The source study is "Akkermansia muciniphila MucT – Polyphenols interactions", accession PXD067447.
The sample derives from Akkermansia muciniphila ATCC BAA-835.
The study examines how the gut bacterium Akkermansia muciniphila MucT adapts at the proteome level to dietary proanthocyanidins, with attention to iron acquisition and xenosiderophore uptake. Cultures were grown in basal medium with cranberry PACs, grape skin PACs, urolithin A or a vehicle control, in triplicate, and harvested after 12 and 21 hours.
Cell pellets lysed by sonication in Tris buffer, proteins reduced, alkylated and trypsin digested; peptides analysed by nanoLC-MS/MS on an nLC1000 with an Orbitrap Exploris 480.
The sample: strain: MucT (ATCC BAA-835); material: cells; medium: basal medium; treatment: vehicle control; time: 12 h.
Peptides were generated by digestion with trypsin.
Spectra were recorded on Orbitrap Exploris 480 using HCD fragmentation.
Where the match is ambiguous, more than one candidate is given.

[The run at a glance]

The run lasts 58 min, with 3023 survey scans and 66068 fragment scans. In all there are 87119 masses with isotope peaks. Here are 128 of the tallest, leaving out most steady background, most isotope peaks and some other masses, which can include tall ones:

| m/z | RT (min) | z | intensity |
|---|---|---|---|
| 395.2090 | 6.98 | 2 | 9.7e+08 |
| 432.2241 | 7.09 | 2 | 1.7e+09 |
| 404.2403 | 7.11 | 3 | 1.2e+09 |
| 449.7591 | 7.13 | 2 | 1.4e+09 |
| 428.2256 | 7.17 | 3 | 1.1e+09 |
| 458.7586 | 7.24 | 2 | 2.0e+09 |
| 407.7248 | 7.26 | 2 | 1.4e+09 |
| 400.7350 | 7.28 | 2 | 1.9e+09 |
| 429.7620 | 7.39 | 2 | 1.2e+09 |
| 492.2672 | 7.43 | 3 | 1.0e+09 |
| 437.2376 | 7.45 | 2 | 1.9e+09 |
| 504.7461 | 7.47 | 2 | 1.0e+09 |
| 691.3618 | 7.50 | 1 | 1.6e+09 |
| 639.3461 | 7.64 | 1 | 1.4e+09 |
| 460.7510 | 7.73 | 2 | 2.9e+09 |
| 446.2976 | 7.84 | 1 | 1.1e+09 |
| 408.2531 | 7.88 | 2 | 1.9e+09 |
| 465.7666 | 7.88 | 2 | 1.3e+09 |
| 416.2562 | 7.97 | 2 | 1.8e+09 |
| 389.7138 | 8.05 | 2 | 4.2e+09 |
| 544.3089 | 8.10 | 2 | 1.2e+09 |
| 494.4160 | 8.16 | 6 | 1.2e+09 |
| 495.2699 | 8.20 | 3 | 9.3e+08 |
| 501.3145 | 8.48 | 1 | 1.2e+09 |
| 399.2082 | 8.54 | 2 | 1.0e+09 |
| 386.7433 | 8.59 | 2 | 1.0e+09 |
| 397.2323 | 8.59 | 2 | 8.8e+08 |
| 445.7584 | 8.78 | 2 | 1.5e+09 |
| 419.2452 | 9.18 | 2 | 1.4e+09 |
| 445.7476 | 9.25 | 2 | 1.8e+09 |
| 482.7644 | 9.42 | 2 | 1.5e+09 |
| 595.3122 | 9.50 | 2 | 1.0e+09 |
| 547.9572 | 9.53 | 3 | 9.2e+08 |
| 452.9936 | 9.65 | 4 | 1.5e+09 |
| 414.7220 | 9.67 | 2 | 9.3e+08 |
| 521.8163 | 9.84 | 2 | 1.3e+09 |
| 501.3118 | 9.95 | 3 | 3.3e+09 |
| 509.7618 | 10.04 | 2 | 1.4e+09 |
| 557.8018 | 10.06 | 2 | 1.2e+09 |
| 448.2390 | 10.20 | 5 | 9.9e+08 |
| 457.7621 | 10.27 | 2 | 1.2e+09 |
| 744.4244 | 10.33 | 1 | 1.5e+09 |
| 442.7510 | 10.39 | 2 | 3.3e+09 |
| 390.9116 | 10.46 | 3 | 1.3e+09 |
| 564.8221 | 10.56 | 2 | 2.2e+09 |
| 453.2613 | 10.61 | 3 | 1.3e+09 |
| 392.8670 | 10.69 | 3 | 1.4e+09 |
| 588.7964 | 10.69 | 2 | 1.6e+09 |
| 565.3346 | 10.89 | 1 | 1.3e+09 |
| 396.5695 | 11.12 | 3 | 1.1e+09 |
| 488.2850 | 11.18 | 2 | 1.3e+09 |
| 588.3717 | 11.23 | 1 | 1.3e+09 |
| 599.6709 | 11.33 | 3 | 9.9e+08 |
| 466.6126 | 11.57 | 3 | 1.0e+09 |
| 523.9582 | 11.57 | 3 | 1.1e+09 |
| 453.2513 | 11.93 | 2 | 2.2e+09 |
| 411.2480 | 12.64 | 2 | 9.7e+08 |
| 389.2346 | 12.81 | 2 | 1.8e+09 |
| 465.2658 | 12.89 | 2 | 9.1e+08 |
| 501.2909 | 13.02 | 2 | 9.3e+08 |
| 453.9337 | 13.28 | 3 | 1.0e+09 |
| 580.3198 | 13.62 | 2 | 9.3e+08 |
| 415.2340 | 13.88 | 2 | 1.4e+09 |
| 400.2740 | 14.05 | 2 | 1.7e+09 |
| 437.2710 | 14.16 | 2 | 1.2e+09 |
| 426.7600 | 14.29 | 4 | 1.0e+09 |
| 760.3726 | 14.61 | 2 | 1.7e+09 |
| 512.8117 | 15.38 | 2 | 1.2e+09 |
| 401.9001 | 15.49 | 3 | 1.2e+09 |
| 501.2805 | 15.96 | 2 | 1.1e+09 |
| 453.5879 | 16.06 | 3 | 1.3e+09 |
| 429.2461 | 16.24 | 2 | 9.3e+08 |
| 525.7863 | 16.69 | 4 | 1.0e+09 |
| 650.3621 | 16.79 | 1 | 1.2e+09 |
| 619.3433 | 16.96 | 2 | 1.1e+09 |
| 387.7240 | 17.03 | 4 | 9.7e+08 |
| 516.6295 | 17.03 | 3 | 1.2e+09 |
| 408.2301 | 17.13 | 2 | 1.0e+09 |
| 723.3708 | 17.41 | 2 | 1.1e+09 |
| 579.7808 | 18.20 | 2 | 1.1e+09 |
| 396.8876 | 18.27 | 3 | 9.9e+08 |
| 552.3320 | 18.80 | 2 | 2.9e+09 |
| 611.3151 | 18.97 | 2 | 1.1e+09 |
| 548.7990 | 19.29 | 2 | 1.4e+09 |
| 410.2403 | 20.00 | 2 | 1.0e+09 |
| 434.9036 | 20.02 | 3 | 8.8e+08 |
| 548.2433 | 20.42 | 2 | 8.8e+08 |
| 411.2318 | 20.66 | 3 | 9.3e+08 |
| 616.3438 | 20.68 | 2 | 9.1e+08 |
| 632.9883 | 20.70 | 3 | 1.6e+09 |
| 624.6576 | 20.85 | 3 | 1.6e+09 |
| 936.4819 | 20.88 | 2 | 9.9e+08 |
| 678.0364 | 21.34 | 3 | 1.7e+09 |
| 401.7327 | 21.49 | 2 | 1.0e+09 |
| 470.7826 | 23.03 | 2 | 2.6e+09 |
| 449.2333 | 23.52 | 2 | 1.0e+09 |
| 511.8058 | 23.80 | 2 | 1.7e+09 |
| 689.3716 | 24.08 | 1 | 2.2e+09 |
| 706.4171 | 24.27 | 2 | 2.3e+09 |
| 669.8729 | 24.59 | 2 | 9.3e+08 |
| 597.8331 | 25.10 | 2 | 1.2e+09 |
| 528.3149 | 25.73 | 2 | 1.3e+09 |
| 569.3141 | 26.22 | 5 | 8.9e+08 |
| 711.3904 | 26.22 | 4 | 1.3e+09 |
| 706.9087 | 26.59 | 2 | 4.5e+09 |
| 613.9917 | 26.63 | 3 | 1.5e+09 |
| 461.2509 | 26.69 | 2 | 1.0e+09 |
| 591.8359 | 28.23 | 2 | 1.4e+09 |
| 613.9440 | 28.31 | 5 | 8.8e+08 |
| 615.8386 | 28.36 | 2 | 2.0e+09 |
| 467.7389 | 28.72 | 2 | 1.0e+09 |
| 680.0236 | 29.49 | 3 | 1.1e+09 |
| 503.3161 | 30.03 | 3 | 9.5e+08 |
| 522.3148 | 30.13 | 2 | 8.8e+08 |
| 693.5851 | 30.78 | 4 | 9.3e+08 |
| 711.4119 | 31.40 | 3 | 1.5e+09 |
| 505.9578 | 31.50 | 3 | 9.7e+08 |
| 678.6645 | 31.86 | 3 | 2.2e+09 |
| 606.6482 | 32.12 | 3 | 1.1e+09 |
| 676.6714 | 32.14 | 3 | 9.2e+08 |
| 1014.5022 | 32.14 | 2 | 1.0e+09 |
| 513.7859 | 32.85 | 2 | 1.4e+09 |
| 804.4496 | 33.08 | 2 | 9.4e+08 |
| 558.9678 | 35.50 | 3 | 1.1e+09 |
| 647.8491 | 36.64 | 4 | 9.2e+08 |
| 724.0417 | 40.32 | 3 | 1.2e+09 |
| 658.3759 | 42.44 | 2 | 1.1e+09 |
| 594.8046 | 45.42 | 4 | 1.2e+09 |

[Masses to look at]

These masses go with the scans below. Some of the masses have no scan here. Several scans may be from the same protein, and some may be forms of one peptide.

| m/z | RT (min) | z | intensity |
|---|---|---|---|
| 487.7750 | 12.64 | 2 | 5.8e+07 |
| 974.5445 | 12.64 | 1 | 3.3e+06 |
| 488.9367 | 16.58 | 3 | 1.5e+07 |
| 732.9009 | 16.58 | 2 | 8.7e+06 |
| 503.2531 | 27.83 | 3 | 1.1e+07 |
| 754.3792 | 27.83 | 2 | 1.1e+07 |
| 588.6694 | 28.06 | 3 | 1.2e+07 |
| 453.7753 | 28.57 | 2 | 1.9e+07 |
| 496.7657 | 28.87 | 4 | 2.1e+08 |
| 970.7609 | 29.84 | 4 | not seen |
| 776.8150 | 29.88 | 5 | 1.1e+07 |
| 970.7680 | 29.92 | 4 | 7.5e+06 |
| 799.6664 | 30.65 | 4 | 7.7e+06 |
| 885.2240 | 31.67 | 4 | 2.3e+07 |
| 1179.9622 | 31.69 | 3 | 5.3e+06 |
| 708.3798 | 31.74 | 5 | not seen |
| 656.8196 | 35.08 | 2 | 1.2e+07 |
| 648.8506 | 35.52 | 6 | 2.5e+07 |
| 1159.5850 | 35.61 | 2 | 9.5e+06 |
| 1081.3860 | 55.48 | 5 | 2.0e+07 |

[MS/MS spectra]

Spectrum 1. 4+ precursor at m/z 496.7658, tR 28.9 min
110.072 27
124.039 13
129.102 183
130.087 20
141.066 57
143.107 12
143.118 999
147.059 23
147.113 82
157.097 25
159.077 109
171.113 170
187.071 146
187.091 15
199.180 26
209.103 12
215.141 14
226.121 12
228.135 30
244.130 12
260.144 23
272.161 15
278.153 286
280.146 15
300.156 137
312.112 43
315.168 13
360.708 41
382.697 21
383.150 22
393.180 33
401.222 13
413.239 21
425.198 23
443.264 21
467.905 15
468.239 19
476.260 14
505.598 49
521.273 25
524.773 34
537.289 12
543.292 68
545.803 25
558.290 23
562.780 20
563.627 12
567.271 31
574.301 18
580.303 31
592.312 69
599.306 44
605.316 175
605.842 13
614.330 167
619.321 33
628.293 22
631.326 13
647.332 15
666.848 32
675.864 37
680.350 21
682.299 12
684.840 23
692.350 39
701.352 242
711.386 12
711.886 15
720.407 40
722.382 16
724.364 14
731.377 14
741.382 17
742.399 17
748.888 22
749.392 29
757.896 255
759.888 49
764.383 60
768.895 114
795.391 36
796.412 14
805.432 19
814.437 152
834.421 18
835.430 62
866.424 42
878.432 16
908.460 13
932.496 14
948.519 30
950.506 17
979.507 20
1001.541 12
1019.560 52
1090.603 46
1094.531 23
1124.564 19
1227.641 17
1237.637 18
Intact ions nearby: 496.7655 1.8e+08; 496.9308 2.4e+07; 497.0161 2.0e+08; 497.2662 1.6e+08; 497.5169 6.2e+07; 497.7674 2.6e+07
Peptide candidates: no peptide assigned

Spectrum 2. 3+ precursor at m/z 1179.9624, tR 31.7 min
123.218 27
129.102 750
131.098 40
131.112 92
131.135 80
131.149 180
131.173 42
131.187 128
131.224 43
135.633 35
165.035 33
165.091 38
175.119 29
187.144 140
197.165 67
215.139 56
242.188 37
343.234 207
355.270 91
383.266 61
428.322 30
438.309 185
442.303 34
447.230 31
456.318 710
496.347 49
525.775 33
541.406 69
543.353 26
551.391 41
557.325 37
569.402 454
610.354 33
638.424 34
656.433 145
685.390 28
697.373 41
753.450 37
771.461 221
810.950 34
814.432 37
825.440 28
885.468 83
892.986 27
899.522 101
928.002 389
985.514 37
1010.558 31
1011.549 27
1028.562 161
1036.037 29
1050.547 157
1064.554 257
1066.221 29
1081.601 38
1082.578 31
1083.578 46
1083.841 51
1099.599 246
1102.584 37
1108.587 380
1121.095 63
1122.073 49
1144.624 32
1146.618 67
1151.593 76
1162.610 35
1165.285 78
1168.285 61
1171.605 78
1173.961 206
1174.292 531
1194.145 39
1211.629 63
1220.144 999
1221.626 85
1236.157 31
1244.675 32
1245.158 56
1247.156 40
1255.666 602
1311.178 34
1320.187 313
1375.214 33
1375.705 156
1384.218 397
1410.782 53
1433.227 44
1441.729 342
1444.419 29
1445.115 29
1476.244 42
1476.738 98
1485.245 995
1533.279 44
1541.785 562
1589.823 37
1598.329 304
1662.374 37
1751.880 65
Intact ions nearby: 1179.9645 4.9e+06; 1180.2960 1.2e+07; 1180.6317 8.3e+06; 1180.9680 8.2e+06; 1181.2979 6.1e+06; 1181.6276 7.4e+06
Peptide candidates:
1) TLKLLSDQEAPTLGTDAYRLTVTPQGAHLASGGR: 99%
Source protein: beta-N-acetylhexosaminidase (Amuc_2019, B2UP58)
Ion assignments: y24++ = 1220.144; y29++ = 1485.245; b4+ = 456.318; y25++ = 1255.666; y30++ = 1541.785; precursor-NH3+++ = 1174.292; b5+ = 569.402; y27++ = 1384.218; y18++ = 928.002; y32+++ = 1108.587; y28++ = 1441.729; y26++ = 1320.187; y31++ = 1598.329; y21++ = 1064.554; b10+ = 1099.599; b7+ = 771.461; b3+ = 343.234; precursor-H2O+++ = 1173.961; b4-H2O+ = 438.309; b9+ = 1028.562; y11+ = 1050.547; y27-NH3++ = 1375.705; b6+ = 656.433; a2+ = 187.144; b8+ = 899.522; y29-NH3++ = 1476.738; LKL internal = 355.270; y23++ = 1171.605; y12+ = 1151.593; a5+ = 541.406; y22++ = 1121.095; y24-NH3++ = 1211.629; b2+ = 215.139; b13+ = 1410.782; y30-NH3++ = 1533.279; y28-NH3++ = 1433.227; y29-H2O++ = 1476.244; b5-H2O+ = 551.391; y7+ = 697.373; y25-NH3++ = 1247.156; b22++ = 1194.145; b10-H2O+ = 1081.601; LK internal = 242.188; b7-H2O+ = 753.450; y19++ = 985.514; y31-NH3++ = 1589.823; y32++ = 1662.374; y23-H2O++ = 1162.610; y26-H2O++ = 1311.178; b6-H2O+ = 638.424; KLLS internal = 442.303; y16++ = 810.950; y27-H2O++ = 1375.214; y11++ = 525.775; b23++ = 1244.675; b21++ = 1144.624; b9-H2O+ = 1010.558; b23-NH3++ = 1236.157; b10-NH3+ = 1082.578; y5+ = 447.230; a4+ = 428.322; y20++ = 1036.037; y1+ = 175.119; y9+ = 825.440; b9-NH3+ = 1011.549

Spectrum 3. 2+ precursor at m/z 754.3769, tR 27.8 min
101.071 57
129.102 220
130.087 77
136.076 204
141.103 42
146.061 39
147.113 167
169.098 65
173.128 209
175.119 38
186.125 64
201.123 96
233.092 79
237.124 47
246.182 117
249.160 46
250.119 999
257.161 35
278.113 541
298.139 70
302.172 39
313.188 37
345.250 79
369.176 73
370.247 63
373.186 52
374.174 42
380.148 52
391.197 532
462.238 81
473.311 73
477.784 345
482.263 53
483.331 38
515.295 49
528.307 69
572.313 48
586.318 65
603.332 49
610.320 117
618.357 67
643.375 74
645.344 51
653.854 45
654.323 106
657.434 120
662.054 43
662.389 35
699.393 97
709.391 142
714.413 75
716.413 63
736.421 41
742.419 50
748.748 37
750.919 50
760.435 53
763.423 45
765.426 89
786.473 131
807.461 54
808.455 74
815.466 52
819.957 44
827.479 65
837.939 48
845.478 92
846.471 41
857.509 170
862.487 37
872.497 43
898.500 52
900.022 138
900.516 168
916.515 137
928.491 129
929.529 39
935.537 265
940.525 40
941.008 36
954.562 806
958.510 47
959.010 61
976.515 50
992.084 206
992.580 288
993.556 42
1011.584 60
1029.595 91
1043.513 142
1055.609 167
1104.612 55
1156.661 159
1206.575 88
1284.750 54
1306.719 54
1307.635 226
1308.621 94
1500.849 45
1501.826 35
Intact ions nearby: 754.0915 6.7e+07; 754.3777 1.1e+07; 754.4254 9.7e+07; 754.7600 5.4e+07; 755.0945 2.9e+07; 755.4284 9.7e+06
Peptide candidates:
1) TVTYDYFSIKDR: 90%
Source protein: Polysaccharide export protein (Amuc_1414, B2UKW4)
Ion assignments: y10+ = 1307.635; a2+ = 173.128; imm(Y) = 136.076; y8+ = 1043.513; y7+ = 928.491; y10++ = 654.323; b2+ = 201.123; y6+ = 765.426; y9+ = 1206.575; y5+ = 618.357; b3+ = 302.172; y1+ = 175.119
Probable second peptide in the scan: NYLAGKLTDKTTPAEALQVVK/3 at m/z 754.09, with y1+ = 147.113; y2+ = 246.182; b2+ = 278.113; y3+ = 345.250; b3+ = 391.197; b4+ = 462.238; y4+ = 473.311; y6+ = 657.434; b7+ = 760.435; y7+ = 786.473; y8+ = 857.509; y9+ = 954.562; b9+ = 976.515; y10+ = 1055.609; b10+ = 1104.612; y11+ = 1156.661; y12+ = 1284.750

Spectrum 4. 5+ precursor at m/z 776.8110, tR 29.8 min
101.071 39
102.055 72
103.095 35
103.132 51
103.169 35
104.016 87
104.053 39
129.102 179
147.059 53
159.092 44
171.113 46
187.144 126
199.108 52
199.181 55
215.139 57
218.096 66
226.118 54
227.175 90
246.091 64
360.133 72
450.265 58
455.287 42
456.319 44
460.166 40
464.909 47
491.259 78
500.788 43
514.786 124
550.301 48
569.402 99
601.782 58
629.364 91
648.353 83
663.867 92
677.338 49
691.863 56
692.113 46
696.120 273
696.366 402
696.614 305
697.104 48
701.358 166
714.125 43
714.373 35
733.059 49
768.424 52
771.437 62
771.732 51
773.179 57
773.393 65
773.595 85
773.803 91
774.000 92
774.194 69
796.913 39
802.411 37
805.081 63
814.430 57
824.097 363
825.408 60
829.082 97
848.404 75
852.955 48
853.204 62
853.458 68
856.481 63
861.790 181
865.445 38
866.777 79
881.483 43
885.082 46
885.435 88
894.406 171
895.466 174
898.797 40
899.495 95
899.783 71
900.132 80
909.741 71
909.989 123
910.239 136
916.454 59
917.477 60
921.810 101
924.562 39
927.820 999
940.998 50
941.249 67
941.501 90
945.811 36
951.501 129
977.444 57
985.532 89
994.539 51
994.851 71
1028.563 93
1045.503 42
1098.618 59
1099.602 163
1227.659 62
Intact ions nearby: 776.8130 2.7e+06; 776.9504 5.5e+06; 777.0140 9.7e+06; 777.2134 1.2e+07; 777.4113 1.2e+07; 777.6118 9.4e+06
Compared with scan 2, the neutral mass is about 342.15 Da heavier. Shared peaks include scan 2's b2+, b4+, b5+, b9+ and b10+.
Peptide candidates:
1) TLKLLSDQEAPTLGTDAYRLTVTPQGAHLASGGREGR: 90%
Source protein: beta-N-acetylhexosaminidase (Amuc_2019, B2UP58)
Ion assignments: y27+++ = 927.820; y24+++ = 824.097; y25+++ = 861.790; y26+++ = 895.466; b10+ = 1099.602; y28+++ = 951.501; a2+ = 187.144; b9++ = 514.786; b5+ = 569.402; b9+ = 1028.563; imm(E) = 102.055; y23+++ = 805.081; b8++ = 450.265; b2+ = 215.139; y21+++ = 733.059; b10++ = 550.301; y14+++ = 464.909; b4+ = 456.319; SDQE internal = 460.166; imm(Q) = 101.071; y16++ = 796.913
Probable second peptide in the scan: LLVELENLPEAGKK/2 at m/z 776.95, with b2+ = 227.175; b4+ = 455.287; y6+ = 629.364; y9+ = 985.532; y10+ = 1098.618; y11+ = 1227.659

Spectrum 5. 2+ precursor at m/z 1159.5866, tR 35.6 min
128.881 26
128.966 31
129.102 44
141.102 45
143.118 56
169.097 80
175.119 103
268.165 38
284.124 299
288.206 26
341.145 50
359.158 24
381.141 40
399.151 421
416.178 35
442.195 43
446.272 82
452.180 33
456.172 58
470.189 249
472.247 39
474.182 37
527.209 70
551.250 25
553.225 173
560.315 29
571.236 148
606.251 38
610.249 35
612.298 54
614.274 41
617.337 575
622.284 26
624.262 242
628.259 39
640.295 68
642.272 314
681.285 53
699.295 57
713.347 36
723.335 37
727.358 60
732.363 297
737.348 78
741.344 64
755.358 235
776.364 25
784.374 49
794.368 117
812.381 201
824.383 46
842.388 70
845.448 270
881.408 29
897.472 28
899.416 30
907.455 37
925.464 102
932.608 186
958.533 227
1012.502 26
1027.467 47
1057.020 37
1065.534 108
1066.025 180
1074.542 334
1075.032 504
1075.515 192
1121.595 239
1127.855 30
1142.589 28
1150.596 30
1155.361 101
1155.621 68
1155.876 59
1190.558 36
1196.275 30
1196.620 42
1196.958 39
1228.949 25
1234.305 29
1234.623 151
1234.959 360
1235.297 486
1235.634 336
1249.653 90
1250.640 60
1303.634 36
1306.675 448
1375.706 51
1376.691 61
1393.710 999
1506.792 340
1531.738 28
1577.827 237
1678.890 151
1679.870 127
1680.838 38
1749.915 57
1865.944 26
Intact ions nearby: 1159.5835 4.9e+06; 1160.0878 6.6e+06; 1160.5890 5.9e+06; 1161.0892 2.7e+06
Peptide candidates:
1) GIPADDATAISGQYLLDGNGTIR: 99%
Source protein: Polysaccharide export protein (Amuc_1414, B2UKW4)
Ion assignments: y13+ = 1393.710; y6+ = 617.337; y12+ = 1306.675; PADD internal = 399.151; y14+ = 1506.792; y21++ = 1074.542; PAD internal = 284.124; y7+ = 732.363; y8+ = 845.448; PADDA internal = 470.189; y10+ = 1121.595; y15+ = 1577.827; y9+ = 958.533; b9+ = 812.381; y21-NH3++ = 1066.025; y16+ = 1678.890; PADDAT internal = 571.236; b9-H2O+ = 794.368; y21-H2O++ = 1065.534; y1+ = 175.119; b10+ = 925.464; y11+ = 1249.653; y4+ = 446.272; PA internal = 169.097; b7+ = 640.295; b8+ = 741.344; y13-NH3+ = 1376.691; y17+ = 1749.915; a2+ = 143.118; a7+ = 612.298; y13-H2O+ = 1375.706; PA-CO internal = 141.102; b3+ = 268.165; b10-H2O+ = 907.455; b8-H2O+ = 723.335; a8+ = 713.347; y5+ = 560.315; a10+ = 897.472; y2+ = 288.206; b11+ = 1012.502; b7-H2O+ = 622.284; b6-H2O+ = 551.250; DATA internal = 359.158

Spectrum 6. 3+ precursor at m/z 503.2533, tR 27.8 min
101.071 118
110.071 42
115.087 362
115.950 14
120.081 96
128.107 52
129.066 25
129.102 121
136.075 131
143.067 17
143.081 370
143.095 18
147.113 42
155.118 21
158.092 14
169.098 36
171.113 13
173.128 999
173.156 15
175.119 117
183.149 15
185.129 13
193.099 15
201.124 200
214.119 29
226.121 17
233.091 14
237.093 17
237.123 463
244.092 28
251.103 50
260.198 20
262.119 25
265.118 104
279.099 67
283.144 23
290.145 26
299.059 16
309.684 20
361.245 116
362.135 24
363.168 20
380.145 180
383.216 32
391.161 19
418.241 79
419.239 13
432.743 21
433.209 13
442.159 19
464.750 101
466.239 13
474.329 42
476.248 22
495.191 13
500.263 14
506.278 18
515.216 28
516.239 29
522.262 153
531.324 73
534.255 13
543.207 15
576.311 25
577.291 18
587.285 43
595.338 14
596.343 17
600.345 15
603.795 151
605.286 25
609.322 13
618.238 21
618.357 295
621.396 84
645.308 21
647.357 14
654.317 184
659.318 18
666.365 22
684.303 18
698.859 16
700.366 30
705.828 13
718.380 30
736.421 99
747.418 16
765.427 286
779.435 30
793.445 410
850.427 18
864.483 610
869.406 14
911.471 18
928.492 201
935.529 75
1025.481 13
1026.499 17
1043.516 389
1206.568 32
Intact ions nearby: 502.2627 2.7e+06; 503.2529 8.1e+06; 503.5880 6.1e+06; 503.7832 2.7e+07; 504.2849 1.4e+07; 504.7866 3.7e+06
Same neutral mass as scan 3, in a different charge state and at about the same time. Shared peaks include that scan's b2+, y1+, y5+, y6+, y7+, y8+, y9+ and y10++.
Peptide candidates:
1) TVTYDYFSIKDR: 99%
Source protein: Polysaccharide export protein (Amuc_1414, B2UKW4)
Ion assignments: a2+ = 173.128; TY-CO internal = 237.123; y8+ = 1043.516; y5+ = 618.357; y6+ = 765.427; y7+ = 928.492; b2+ = 201.124; y10++ = 654.317; TYD internal = 380.145; y8++ = 522.262; y9++ = 603.795; imm(Y) = 136.075; y1+ = 175.119; TY internal = 265.118; y7++ = 464.750; imm(F) = 120.081; y3+ = 418.241; y4+ = 531.324; YD internal = 279.099; YD-CO internal = 251.103; y6++ = 383.216; y9+ = 1206.568; y2+ = 290.145; TYD-H2O internal = 362.135; y10-H2O++ = 645.308; y5++ = 309.684; YDY internal = 442.159; y7-NH3+ = 911.471; y8-NH3+ = 1026.499; y6-H2O+ = 747.418; y5-H2O+ = 600.345; TYDY internal = 543.207; y1-NH3+ = 158.092
Probable second peptide in the scan: AAAGDFITLK/2 at m/z 503.78, with b2+ = 143.081; y1+ = 147.113; b3+ = 214.119; y2+ = 260.198; y3+ = 361.245; y4+ = 474.329; y5+ = 621.396; y6+ = 736.421; y7+ = 793.445; y8+ = 864.483

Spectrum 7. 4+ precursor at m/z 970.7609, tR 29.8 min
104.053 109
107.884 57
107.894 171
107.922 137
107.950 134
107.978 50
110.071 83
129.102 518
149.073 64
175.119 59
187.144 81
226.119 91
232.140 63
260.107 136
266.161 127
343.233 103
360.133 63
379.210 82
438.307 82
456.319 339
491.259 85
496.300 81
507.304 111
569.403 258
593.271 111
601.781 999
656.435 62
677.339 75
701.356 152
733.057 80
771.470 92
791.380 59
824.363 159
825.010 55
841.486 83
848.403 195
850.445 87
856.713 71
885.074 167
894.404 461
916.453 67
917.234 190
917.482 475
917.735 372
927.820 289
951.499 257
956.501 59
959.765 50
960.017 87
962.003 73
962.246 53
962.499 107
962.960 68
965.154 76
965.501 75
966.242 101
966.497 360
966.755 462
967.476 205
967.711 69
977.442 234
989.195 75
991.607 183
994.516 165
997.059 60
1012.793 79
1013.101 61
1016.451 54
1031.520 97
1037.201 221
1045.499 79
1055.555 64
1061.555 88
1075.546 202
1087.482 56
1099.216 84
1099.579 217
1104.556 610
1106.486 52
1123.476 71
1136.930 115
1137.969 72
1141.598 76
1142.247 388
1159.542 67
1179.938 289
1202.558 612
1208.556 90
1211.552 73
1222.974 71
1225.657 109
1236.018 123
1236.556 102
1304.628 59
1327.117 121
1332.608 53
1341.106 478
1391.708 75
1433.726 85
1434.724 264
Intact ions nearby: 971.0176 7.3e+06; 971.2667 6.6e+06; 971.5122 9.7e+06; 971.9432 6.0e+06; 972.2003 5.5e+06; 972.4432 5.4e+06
The same neutral mass as scan 4, at another charge and at about the same time. Shared peaks include scan 4's b4+, b5+, y21+++, y27+++ and y28+++.
Peptide candidates:
1) TLKLLSDQEAPTLGTDAYRLTVTPQGAHLASGGREGR: 90%
Source protein: beta-N-acetylhexosaminidase (Amuc_2019, B2UP58)
Ion assignments: y32+++ = 1104.556; y35++++ iso1 = 917.482; precursor-NH3++++ iso1 = 966.755; y33+++ = 1142.247; y35++++ iso2 = 917.735; precursor-NH3++++ = 966.497; b4+ = 456.319; y34+++ = 1179.938; y27+++ = 927.820; b5+ = 569.403; y28+++ = 951.499; y30+++ = 1037.201; y31+++ = 1075.546; y35++++ = 917.234; y29+++ = 994.516; b3+ = 343.233; b7+ = 771.470; imm(H) = 110.071; b4-H2O+ = 438.307; GAHL internal = 379.210; a2+ = 187.144; y21+++ = 733.057; y2+ = 232.140; b6+ = 656.435; y1+ = 175.119

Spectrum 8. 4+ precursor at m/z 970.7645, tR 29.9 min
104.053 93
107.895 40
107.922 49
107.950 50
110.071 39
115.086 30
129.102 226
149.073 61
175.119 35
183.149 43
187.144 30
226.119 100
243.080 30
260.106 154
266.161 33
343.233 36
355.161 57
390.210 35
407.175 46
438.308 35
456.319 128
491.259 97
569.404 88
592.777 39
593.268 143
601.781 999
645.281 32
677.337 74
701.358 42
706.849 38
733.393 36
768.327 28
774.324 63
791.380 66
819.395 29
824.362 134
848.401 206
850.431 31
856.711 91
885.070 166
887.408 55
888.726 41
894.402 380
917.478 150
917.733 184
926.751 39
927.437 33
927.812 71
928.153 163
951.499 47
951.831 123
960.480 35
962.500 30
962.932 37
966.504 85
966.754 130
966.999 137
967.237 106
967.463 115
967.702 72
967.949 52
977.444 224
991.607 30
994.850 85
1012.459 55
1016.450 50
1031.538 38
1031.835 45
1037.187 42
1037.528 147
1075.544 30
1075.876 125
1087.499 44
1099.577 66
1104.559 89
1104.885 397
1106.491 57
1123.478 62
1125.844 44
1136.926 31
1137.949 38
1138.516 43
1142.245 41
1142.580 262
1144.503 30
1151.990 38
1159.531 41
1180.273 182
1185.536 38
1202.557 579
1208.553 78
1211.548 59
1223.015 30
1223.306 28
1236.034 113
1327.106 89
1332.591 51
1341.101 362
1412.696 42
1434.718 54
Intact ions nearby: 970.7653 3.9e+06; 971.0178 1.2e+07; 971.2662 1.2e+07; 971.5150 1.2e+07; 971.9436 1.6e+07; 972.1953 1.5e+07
Same neutral mass as scan 4, in a different charge state and at about the same time. The peaks in common include scan 4's b4+, b5+, y27+++ and y28+++.
Peptide candidates:
1) TLKLLSDQEAPTLGTDAYRLTVTPQGAHLASGGREGR: 90%
Source protein: beta-N-acetylhexosaminidase (Amuc_2019, B2UP58)
Ion assignments: y27+++ iso1 = 928.153; b19++ = 1037.528; precursor-NH3++++ iso2 = 966.999; precursor-NH3++++ iso1 = 966.754; b4+ = 456.319; y28+++ iso1 = 951.831; y32+++ = 1104.559; b5+ = 569.404; precursor-NH3++++ = 966.504; y27+++ = 927.812; y28+++ = 951.499; y30+++ = 1037.187; y33+++ = 1142.245; imm(H) = 110.071; b3+ = 343.233; b4-H2O+ = 438.308; y1+ = 175.119; y31+++ = 1075.544; a2+ = 187.144

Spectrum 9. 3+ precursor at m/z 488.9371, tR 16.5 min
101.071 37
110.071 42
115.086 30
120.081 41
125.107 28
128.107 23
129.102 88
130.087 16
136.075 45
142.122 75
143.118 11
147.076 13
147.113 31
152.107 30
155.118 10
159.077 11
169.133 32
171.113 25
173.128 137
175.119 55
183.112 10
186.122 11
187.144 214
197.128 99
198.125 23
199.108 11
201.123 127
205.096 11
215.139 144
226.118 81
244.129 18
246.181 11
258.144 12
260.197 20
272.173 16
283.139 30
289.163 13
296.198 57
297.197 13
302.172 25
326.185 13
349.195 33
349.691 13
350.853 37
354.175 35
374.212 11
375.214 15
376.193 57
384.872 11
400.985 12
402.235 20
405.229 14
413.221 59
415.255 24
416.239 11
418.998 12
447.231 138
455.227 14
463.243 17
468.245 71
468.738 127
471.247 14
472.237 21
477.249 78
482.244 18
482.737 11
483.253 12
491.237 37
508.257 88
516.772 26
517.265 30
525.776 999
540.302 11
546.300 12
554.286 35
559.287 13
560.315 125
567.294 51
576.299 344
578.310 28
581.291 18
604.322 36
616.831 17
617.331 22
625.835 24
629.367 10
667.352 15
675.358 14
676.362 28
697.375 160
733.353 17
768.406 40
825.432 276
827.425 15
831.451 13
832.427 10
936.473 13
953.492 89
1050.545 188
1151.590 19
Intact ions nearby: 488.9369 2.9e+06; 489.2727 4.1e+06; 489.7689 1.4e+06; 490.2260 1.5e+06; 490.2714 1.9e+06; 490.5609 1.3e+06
Relative to scan 2, the neutral mass is about 2073.08 Da lighter. The peaks in common include scan 2's y1+, y5+, y9+, y11+, y11++ and y12+. Shifted by that mass, divided by the ion's charge: scan 2's y32++ to 625.835 (y13++ here).
Peptide candidates:
1) LTVTPQGAHLASGGR: 99%
Source protein: beta-N-acetylhexosaminidase (Amuc_2019, B2UP58)
Ion assignments: y11++ = 525.776; y12++ = 576.299; y9+ = 825.432; a2+ = 187.144; y11+ = 1050.545; b2+ = 215.139; y5+ = 447.231; TV-CO internal = 173.128; y10-NH3++ = 468.738; TV internal = 201.123; y6+ = 560.315; b2-H2O+ = 197.128; y10+ = 953.492; PQ internal = 226.118; y10++ = 477.249; y10-H2O++ = 468.245; y9++ = 413.221; b3-H2O+ = 296.198; y4+ = 376.193; y1+ = 175.119; y12-H2O++ = 567.294; imm(H) = 110.071; y8+ = 768.406; PQGAH internal = 491.237; imm(Q) = 101.071; PQGAHL internal = 604.322; PQGA internal = 354.175; y7++ = 349.195; y11-NH3++ = 517.265; PQG internal = 283.139; y14++ = 676.362; y11-H2O++ = 516.772; TP-CO internal = 171.113; TVT internal = 302.172; y13++ = 625.835; b4+ = 415.255; PQ-CO internal = 198.125; b13++ = 617.331; y12+ = 1151.590; y13-H2O++ = 616.831; y14-H2O++ = 667.352; y3+ = 289.163; y10-NH3+ = 936.473; TP internal = 199.108; AS internal = 159.077; TV-H2O internal = 183.112

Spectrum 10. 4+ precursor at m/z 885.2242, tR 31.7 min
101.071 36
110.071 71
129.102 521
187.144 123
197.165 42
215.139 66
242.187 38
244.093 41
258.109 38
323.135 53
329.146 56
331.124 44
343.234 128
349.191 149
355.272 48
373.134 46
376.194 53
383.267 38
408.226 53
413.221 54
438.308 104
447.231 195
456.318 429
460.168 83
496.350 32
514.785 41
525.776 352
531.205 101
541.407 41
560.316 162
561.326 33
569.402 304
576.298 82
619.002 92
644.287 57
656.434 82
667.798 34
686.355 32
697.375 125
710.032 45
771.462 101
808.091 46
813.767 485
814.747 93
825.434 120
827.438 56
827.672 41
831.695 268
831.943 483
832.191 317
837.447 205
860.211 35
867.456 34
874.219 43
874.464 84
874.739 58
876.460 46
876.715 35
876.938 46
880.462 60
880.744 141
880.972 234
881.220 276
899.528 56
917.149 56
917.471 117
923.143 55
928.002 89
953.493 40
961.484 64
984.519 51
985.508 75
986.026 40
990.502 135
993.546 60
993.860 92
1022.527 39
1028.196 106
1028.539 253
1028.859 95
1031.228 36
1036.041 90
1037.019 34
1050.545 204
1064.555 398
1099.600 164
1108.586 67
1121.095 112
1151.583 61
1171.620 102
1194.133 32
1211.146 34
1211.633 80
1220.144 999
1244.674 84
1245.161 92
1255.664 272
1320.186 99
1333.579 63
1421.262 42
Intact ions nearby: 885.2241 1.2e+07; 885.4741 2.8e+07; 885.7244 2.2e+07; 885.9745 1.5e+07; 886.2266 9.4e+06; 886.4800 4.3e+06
Same neutral mass as scan 2, in a different charge state and at about the same time. Recurring here: scan 2's y20++, y21++, y22++, y23++, y24++, y25++, y26++ and y32+++.
Peptide candidates:
1) TLKLLSDQEAPTLGTDAYRLTVTPQGAHLASGGR: 99%
Source protein: beta-N-acetylhexosaminidase (Amuc_2019, B2UP58)
Ion assignments: y24++ = 1220.144; y24+++ = 813.767; y32++++ iso1 = 831.943; b4+ = 456.318; y21++ = 1064.555; y11++ = 525.776; y32++++ iso2 = 832.191; b5+ = 569.402; precursor-NH3++++ iso1 = 881.220; y25++ = 1255.664; y32++++ = 831.695; b19-H2O++ = 1028.539; precursor-NH3++++ = 880.972; y25+++ = 837.447; y11+ = 1050.545; y5+ = 447.231; b10+ = 1099.600; y6+ = 560.316; y7++ = 349.191; y29+++ = 990.502; b3+ = 343.234; y7+ = 697.375; a2+ = 187.144; y9+ = 825.434; y22++ = 1121.095; y30+++ = 1028.196; b4-H2O+ = 438.308; y23++ = 1171.620; b7+ = 771.462; y26++ = 1320.186; y18+++ = 619.002; y20++ = 1036.041; y18++ = 928.002; b23++ = 1244.674; SDQE internal = 460.168; b6+ = 656.434; y12++ = 576.298; y24-NH3++ = 1211.633; y19++ = 985.508; imm(H) = 110.071; y32+++ = 1108.586; b2+ = 215.139; y28+++ = 961.484; y12+ = 1151.583; y26+++ = 880.462; QEA internal = 329.146; b8+ = 899.528; y27+++ = 923.143; y9++ = 413.221; y4+ = 376.194; LKL internal = 355.272; DQE internal = 373.134; y21+++ = 710.032; SDQ internal = 331.124; b27++ = 1421.262; a5+ = 541.407; DQ internal = 244.093; b9++ = 514.785; y10+ = 953.493; QE internal = 258.109; LK internal = 242.187; imm(Q) = 101.071; b29+++ = 1031.228; y24-H2O++ = 1211.146; b22++ = 1194.133

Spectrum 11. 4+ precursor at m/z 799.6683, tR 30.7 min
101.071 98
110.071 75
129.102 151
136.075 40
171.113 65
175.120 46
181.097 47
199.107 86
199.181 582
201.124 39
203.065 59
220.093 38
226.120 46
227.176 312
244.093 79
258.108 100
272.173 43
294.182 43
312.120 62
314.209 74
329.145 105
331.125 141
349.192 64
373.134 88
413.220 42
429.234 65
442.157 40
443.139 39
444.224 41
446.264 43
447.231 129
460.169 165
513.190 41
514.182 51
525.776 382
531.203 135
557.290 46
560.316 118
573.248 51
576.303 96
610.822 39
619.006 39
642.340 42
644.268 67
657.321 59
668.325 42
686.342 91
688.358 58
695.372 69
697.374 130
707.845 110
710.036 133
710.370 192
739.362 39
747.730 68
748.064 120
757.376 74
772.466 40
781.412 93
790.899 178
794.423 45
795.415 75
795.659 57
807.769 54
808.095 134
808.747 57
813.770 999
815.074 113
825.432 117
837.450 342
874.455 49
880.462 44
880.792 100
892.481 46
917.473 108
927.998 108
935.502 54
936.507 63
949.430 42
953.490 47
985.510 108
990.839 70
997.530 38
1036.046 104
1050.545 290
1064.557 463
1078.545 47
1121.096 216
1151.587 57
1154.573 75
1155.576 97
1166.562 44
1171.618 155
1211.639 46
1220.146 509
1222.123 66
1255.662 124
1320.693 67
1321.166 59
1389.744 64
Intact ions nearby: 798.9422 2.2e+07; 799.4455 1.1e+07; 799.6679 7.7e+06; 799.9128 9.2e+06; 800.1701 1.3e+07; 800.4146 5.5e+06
Relative to scan 2, the neutral mass is about 342.22 Da lighter. Recurring here: that scan's y18++, y19++, y20++, y21++, y22++, y23++, y24++ and y25++. Moved by the same mass: scan 2's b5+ to 227.176 (b2+ here), b6+ to 314.209 (b3+ here), b7+ to 429.234 (b4+ here), b8+ to 557.290 (b5+ here), b9+ to 686.342 (b6+ here).
Peptide candidates:
1) LLSDQEAPTLGTDAYRLTVTPQGAHLASGGR: 99%
Source protein: beta-N-acetylhexosaminidase (Amuc_2019, B2UP58)
Ion assignments: y24+++ = 813.770; a2+ = 199.181; y24++ = 1220.146; y21++ = 1064.557; y11++ = 525.776; y25+++ = 837.450; b2+ = 227.176; y11+ = 1050.545; y22++ = 1121.096; y21+++ iso1 = 710.370; SDQE internal = 460.169; y23++ = 1171.618; SDQ internal = 331.125; y21+++ = 710.036; y7+ = 697.374; y5+ = 447.231; y25++ = 1255.662; y22+++ iso1 = 748.064; y6+ = 560.316; y9+ = 825.432; y19++ = 985.510; y18++ = 927.998; QEA internal = 329.145; y20++ = 1036.046; y26+++ iso1 = 880.792; QE internal = 258.108; imm(Q) = 101.071; y12++ = 576.303; y23+++ = 781.412; b6+ = 686.342; DQE internal = 373.134; PT internal = 199.107; DQ internal = 244.093; imm(H) = 110.071; precursor-NH3++++ = 795.415; b7+ = 757.376; b3+ = 314.209; y22+++ = 747.730; LG internal = 171.113; b4+ = 429.234; y7++ = 349.192; SD internal = 203.065; y12+ = 1151.587; precursor-NH3++++ iso1 = 795.659; y10+ = 953.490; PT-H2O internal = 181.097; PQ internal = 226.120; y24-NH3++ = 1211.639; b5+ = 557.290; y1+ = 175.120; y17++ = 892.481; y26+++ = 880.462; b6-H2O+ = 668.325; y9++ = 413.220; imm(Y) = 136.075; b7-H2O+ = 739.362; LS internal = 201.124; y18+++ = 619.006

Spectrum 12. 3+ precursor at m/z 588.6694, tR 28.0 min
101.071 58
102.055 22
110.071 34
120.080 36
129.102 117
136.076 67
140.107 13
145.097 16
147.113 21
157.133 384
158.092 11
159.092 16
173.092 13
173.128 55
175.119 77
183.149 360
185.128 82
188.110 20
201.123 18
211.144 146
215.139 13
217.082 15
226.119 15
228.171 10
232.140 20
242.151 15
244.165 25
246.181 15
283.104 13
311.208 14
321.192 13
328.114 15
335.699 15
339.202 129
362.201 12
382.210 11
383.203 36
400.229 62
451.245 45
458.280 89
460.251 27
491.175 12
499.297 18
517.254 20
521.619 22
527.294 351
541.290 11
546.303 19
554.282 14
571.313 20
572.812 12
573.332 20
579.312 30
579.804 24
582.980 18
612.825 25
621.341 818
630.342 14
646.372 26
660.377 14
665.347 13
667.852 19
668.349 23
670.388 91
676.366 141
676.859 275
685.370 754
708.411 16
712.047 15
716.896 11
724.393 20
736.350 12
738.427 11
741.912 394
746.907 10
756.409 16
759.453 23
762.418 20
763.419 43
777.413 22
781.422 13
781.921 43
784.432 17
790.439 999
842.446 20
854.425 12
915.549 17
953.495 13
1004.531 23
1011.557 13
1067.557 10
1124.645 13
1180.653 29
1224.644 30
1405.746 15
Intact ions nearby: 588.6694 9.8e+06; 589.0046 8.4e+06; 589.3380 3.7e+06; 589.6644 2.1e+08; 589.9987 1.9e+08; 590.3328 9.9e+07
Peptide candidates:
1) AIPIQPNDRIFVPQR: 99%
Source protein: Polysaccharide export protein (Amuc_1414, B2UKW4)
Ion assignments: y13++ = 790.439; y10++ = 621.341; y11++ = 685.370; y12++ = 741.912; a2+ = 157.133; IP-CO internal = 183.149; y13+++ = 527.294; y11-NH3++ = 676.859; IP internal = 211.144; y11-H2O++ = 676.366; PIQ internal = 339.202; y7++ = 458.280; b2+ = 185.128; y1+ = 175.119; y3+ = 400.229; imm(Q) = 101.071; y13-NH3++ = 781.921; y3-NH3+ = 383.203; imm(F) = 120.080; y10-NH3+ = 1224.644; y5+ = 646.372; y10-NH3++ = 612.825; y6+ = 759.453; y4+ = 499.297; y7+ = 915.549; QP internal = 226.119; IQ internal = 242.151; y9++ = 572.812; y1-NH3+ = 158.092
Probable second peptide in the scan: AINESKLNLNPLVEGR/3 at m/z 589.67, with y2+ = 232.140; y4+ = 460.251; y5+ = 573.332; y6+ = 670.388; y7+ = 784.432; y9+ = 1011.557; y10+ = 1124.645

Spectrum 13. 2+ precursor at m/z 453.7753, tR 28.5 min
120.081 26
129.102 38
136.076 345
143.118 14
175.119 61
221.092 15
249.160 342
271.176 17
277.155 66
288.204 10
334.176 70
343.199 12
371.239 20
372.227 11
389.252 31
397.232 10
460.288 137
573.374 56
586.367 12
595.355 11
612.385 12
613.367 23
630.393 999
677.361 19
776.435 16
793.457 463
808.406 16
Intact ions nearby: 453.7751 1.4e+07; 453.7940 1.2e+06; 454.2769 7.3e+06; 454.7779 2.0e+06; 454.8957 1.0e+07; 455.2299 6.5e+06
Peptide candidates:
1) IYGLATLR: 99%
Source protein: beta-N-acetylhexosaminidase (Amuc_2019, B2UP58)
Ion assignments: y6+ = 630.393; y7+ = 793.457; imm(Y) = 136.076; a2+ = 249.160; y4+ = 460.288; b3+ = 334.176; b2+ = 277.155; y1+ = 175.119; y5+ = 573.374; y3+ = 389.252; y6-NH3+ = 613.367; y3-H2O+ = 371.239; y2-NH3+ = 271.176; y7-NH3+ = 776.435; YG internal = 221.092; GLAT internal = 343.199; y6-H2O+ = 612.385; y3-NH3+ = 372.227; y2+ = 288.204; y7++ = 397.232

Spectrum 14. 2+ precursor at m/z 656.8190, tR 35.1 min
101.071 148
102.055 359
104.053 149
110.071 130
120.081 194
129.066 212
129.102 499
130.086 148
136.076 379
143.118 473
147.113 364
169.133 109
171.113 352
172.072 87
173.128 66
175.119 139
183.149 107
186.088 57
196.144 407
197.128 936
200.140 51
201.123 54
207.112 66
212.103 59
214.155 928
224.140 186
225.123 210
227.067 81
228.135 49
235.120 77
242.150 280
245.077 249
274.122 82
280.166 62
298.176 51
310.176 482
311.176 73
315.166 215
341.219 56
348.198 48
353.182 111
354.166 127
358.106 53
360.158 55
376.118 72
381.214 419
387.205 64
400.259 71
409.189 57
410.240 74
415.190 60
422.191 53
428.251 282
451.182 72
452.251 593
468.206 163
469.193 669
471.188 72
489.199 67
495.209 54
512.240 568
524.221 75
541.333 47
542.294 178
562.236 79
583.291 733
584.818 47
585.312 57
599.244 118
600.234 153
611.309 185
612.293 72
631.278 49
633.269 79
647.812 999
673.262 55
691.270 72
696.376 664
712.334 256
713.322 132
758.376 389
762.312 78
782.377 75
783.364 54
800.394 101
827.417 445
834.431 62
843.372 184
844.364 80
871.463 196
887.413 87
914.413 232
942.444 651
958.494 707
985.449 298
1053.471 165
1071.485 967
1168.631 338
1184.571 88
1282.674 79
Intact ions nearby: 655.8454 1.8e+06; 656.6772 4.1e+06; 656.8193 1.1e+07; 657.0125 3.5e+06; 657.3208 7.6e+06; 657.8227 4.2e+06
Peptide candidates:
1) QIEDMLMAAYK: 99%
Source protein: Polysaccharide export protein (Amuc_1414, B2UKW4)
Ion assignments: precursor-H2O++ = 647.812; y9+ = 1071.485; a2+ = 214.155; y5+ = 583.291; b4-NH3+ = 469.193; y6+ = 696.376; y8+ = 942.444; y4+ = 452.251; y1-H2O+ = 129.102; y2+ = 310.176; y7+ = 827.417; y3+ = 381.214; imm(Y) = 136.076; y1+ = 147.113; imm(E) = 102.055; b9-H2O+ = 985.449; b2+ = 242.150; b6-H2O+ = 712.334; ED internal = 245.077; b8-H2O+ = 914.413; b2-NH3+ = 225.123; b2-H2O+ = 224.140; b7-H2O+ = 843.372; y9-H2O+ = 1053.471; b4-H2O+ = 468.206; b5-NH3+ = 600.234; imm(M) = 104.053; y1-NH3+ = 130.086; a1+ = 101.071; b6-NH3+ = 713.322; b3-NH3+ = 354.166; b5-H2O+ = 599.244; b3-H2O+ = 353.182; y10+ = 1184.571; MAA internal = 274.122; ED-H2O internal = 227.067; b7-NH3+ = 844.364; EDM internal = 376.118; IEDM internal = 489.199; LMAA internal = 387.205; DML internal = 360.158; EDM-H2O internal = 358.106

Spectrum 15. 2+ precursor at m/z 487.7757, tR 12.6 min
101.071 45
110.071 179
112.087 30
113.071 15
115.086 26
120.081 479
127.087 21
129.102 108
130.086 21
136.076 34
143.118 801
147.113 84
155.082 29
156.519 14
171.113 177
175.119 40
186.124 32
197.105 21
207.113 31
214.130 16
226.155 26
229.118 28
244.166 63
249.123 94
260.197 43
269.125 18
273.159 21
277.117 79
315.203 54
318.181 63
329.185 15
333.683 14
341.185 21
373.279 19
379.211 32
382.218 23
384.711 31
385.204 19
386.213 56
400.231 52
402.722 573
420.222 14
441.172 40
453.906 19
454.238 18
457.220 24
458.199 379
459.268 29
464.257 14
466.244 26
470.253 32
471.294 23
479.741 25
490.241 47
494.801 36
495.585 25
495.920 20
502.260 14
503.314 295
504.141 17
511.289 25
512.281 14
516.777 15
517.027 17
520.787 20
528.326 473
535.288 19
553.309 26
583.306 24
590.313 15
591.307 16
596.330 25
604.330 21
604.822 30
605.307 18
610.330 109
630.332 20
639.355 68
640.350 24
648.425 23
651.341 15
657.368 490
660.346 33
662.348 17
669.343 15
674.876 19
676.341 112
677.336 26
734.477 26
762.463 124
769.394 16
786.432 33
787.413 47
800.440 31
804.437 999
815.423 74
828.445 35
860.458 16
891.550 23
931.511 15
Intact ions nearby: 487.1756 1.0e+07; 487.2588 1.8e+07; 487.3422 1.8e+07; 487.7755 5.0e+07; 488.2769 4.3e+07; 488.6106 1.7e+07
Peptide candidates:
1) GIFEGRPAK: 98%
Source protein: Polysaccharide export protein (Amuc_1414, B2UKW4)
Ion assignments: y7+ = 804.437; a2+ = 143.118; y7++ = 402.722; y6+ = 657.368; imm(F) = 120.081; y5+ = 528.326; b2+ = 171.113; y1-H2O+ = 129.102; FE-CO internal = 249.123; y1+ = 147.113; FE internal = 277.117; y6-H2O+ = 639.355; b3+ = 318.181; y3+ = 315.203; FEGR internal = 490.241; y7-NH3+ = 787.413; y7-H2O+ = 786.432; b6+ = 660.346; imm(R-NH3) = 112.087; y8++ = 459.268; GRPA internal = 382.218; y1-NH3+ = 130.086; GR internal = 214.130; y6++ = 329.185

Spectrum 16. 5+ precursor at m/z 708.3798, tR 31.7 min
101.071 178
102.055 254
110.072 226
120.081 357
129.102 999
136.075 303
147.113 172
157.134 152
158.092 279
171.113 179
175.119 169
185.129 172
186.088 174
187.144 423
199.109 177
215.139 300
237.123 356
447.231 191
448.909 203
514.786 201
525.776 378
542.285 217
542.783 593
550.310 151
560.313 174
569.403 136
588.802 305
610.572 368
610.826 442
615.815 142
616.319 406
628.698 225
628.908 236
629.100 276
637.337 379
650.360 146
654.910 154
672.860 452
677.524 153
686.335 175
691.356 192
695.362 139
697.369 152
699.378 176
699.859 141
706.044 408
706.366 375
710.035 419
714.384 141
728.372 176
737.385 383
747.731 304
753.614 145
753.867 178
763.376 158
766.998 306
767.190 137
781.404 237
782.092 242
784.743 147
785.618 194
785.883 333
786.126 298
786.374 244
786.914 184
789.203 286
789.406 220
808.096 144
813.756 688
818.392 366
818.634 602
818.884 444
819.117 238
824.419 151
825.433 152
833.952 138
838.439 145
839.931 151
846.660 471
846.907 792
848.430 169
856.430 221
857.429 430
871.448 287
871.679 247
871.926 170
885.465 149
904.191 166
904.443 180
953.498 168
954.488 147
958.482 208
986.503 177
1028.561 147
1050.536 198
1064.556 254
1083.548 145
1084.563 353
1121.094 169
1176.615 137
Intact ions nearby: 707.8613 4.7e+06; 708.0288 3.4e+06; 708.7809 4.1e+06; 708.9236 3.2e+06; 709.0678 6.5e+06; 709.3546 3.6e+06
The same neutral mass as scan 2, in a different charge state and at about the same time. The peaks in common include that scan's y1+, y5+, y7+, y9+, y11+, y11++, y21++ and y22++.
Peptide candidates:
1) TLKLLSDQEAPTLGTDAYRLTVTPQGAHLASGGR: 90%
Source protein: beta-N-acetylhexosaminidase (Amuc_2019, B2UP58)
Ion assignments: y24+++ = 813.756; a2+ = 187.144; y21+++ = 710.035; y11++ = 525.776; y22+++ = 747.731; imm(Y) = 136.075; b2+ = 215.139; y1-NH3+ = 158.092; imm(E) = 102.055; y21++ = 1064.556; y23+++ = 781.404; imm(H) = 110.072; b9++ = 514.786; y11+ = 1050.536; y5+ = 447.231; imm(Q) = 101.071; y6+ = 560.313; y22++ = 1121.094; y1+ = 175.119; y10+ = 953.498; y7+ = 697.369; y9+ = 825.433; b10++ = 550.310; b9+ = 1028.561; b5+ = 569.403

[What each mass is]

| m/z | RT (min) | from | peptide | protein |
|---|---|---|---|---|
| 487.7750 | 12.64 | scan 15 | GIFEGRPAK | Polysaccharide export protein (B2UKW4) |
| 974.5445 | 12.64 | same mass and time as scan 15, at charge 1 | GIFEGRPAK | Polysaccharide export protein (B2UKW4) |
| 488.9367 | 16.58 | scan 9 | LTVTPQGAHLASGGR | beta-N-acetylhexosaminidase (B2UP58) |
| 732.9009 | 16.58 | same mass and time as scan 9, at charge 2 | LTVTPQGAHLASGGR | beta-N-acetylhexosaminidase (B2UP58) |
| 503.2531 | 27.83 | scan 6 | TVTYDYFSIKDR | Polysaccharide export protein (B2UKW4) |
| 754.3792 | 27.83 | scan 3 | TVTYDYFSIKDR | Polysaccharide export protein (B2UKW4) |
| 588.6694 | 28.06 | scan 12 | AIPIQPNDRIFVPQR | Polysaccharide export protein (B2UKW4) |
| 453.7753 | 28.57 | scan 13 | IYGLATLR | beta-N-acetylhexosaminidase (B2UP58) |
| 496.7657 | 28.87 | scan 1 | unknown | - |
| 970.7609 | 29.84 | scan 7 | TLKLLSDQEAPTLGTDAYRLTVTPQGAHLASGGREGR | beta-N-acetylhexosaminidase (B2UP58) |
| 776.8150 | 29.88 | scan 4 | TLKLLSDQEAPTLGTDAYRLTVTPQGAHLASGGREGR | beta-N-acetylhexosaminidase (B2UP58) |
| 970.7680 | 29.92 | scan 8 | TLKLLSDQEAPTLGTDAYRLTVTPQGAHLASGGREGR | beta-N-acetylhexosaminidase (B2UP58) |
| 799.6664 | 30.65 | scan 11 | LLSDQEAPTLGTDAYRLTVTPQGAHLASGGR | beta-N-acetylhexosaminidase (B2UP58) |
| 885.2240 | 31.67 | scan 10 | TLKLLSDQEAPTLGTDAYRLTVTPQGAHLASGGR | beta-N-acetylhexosaminidase (B2UP58) |
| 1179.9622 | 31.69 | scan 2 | TLKLLSDQEAPTLGTDAYRLTVTPQGAHLASGGR | beta-N-acetylhexosaminidase (B2UP58) |
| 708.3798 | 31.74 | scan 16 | TLKLLSDQEAPTLGTDAYRLTVTPQGAHLASGGR | beta-N-acetylhexosaminidase (B2UP58) |
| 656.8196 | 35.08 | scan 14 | QIEDMLMAAYK | Polysaccharide export protein (B2UKW4) |
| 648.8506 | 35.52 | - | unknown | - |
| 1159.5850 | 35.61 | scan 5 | GIPADDATAISGQYLLDGNGTIR | Polysaccharide export protein (B2UKW4) |
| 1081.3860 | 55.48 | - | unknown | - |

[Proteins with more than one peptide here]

- Scans 2, 4, 7, 8, 9, 10, 11, 13 and 16: 5 peptides of beta-N-acetylhexosaminidase (Amuc_2019, B2UP58). These scans cover residues 55-99 of its 504 residues.
- Scans 3, 5, 6, 12, 14 and 15: 5 peptides of Polysaccharide export protein (Amuc_1414, B2UKW4). These scans cover residues 39-61, 81-91 and 163-198 of its 201 residues.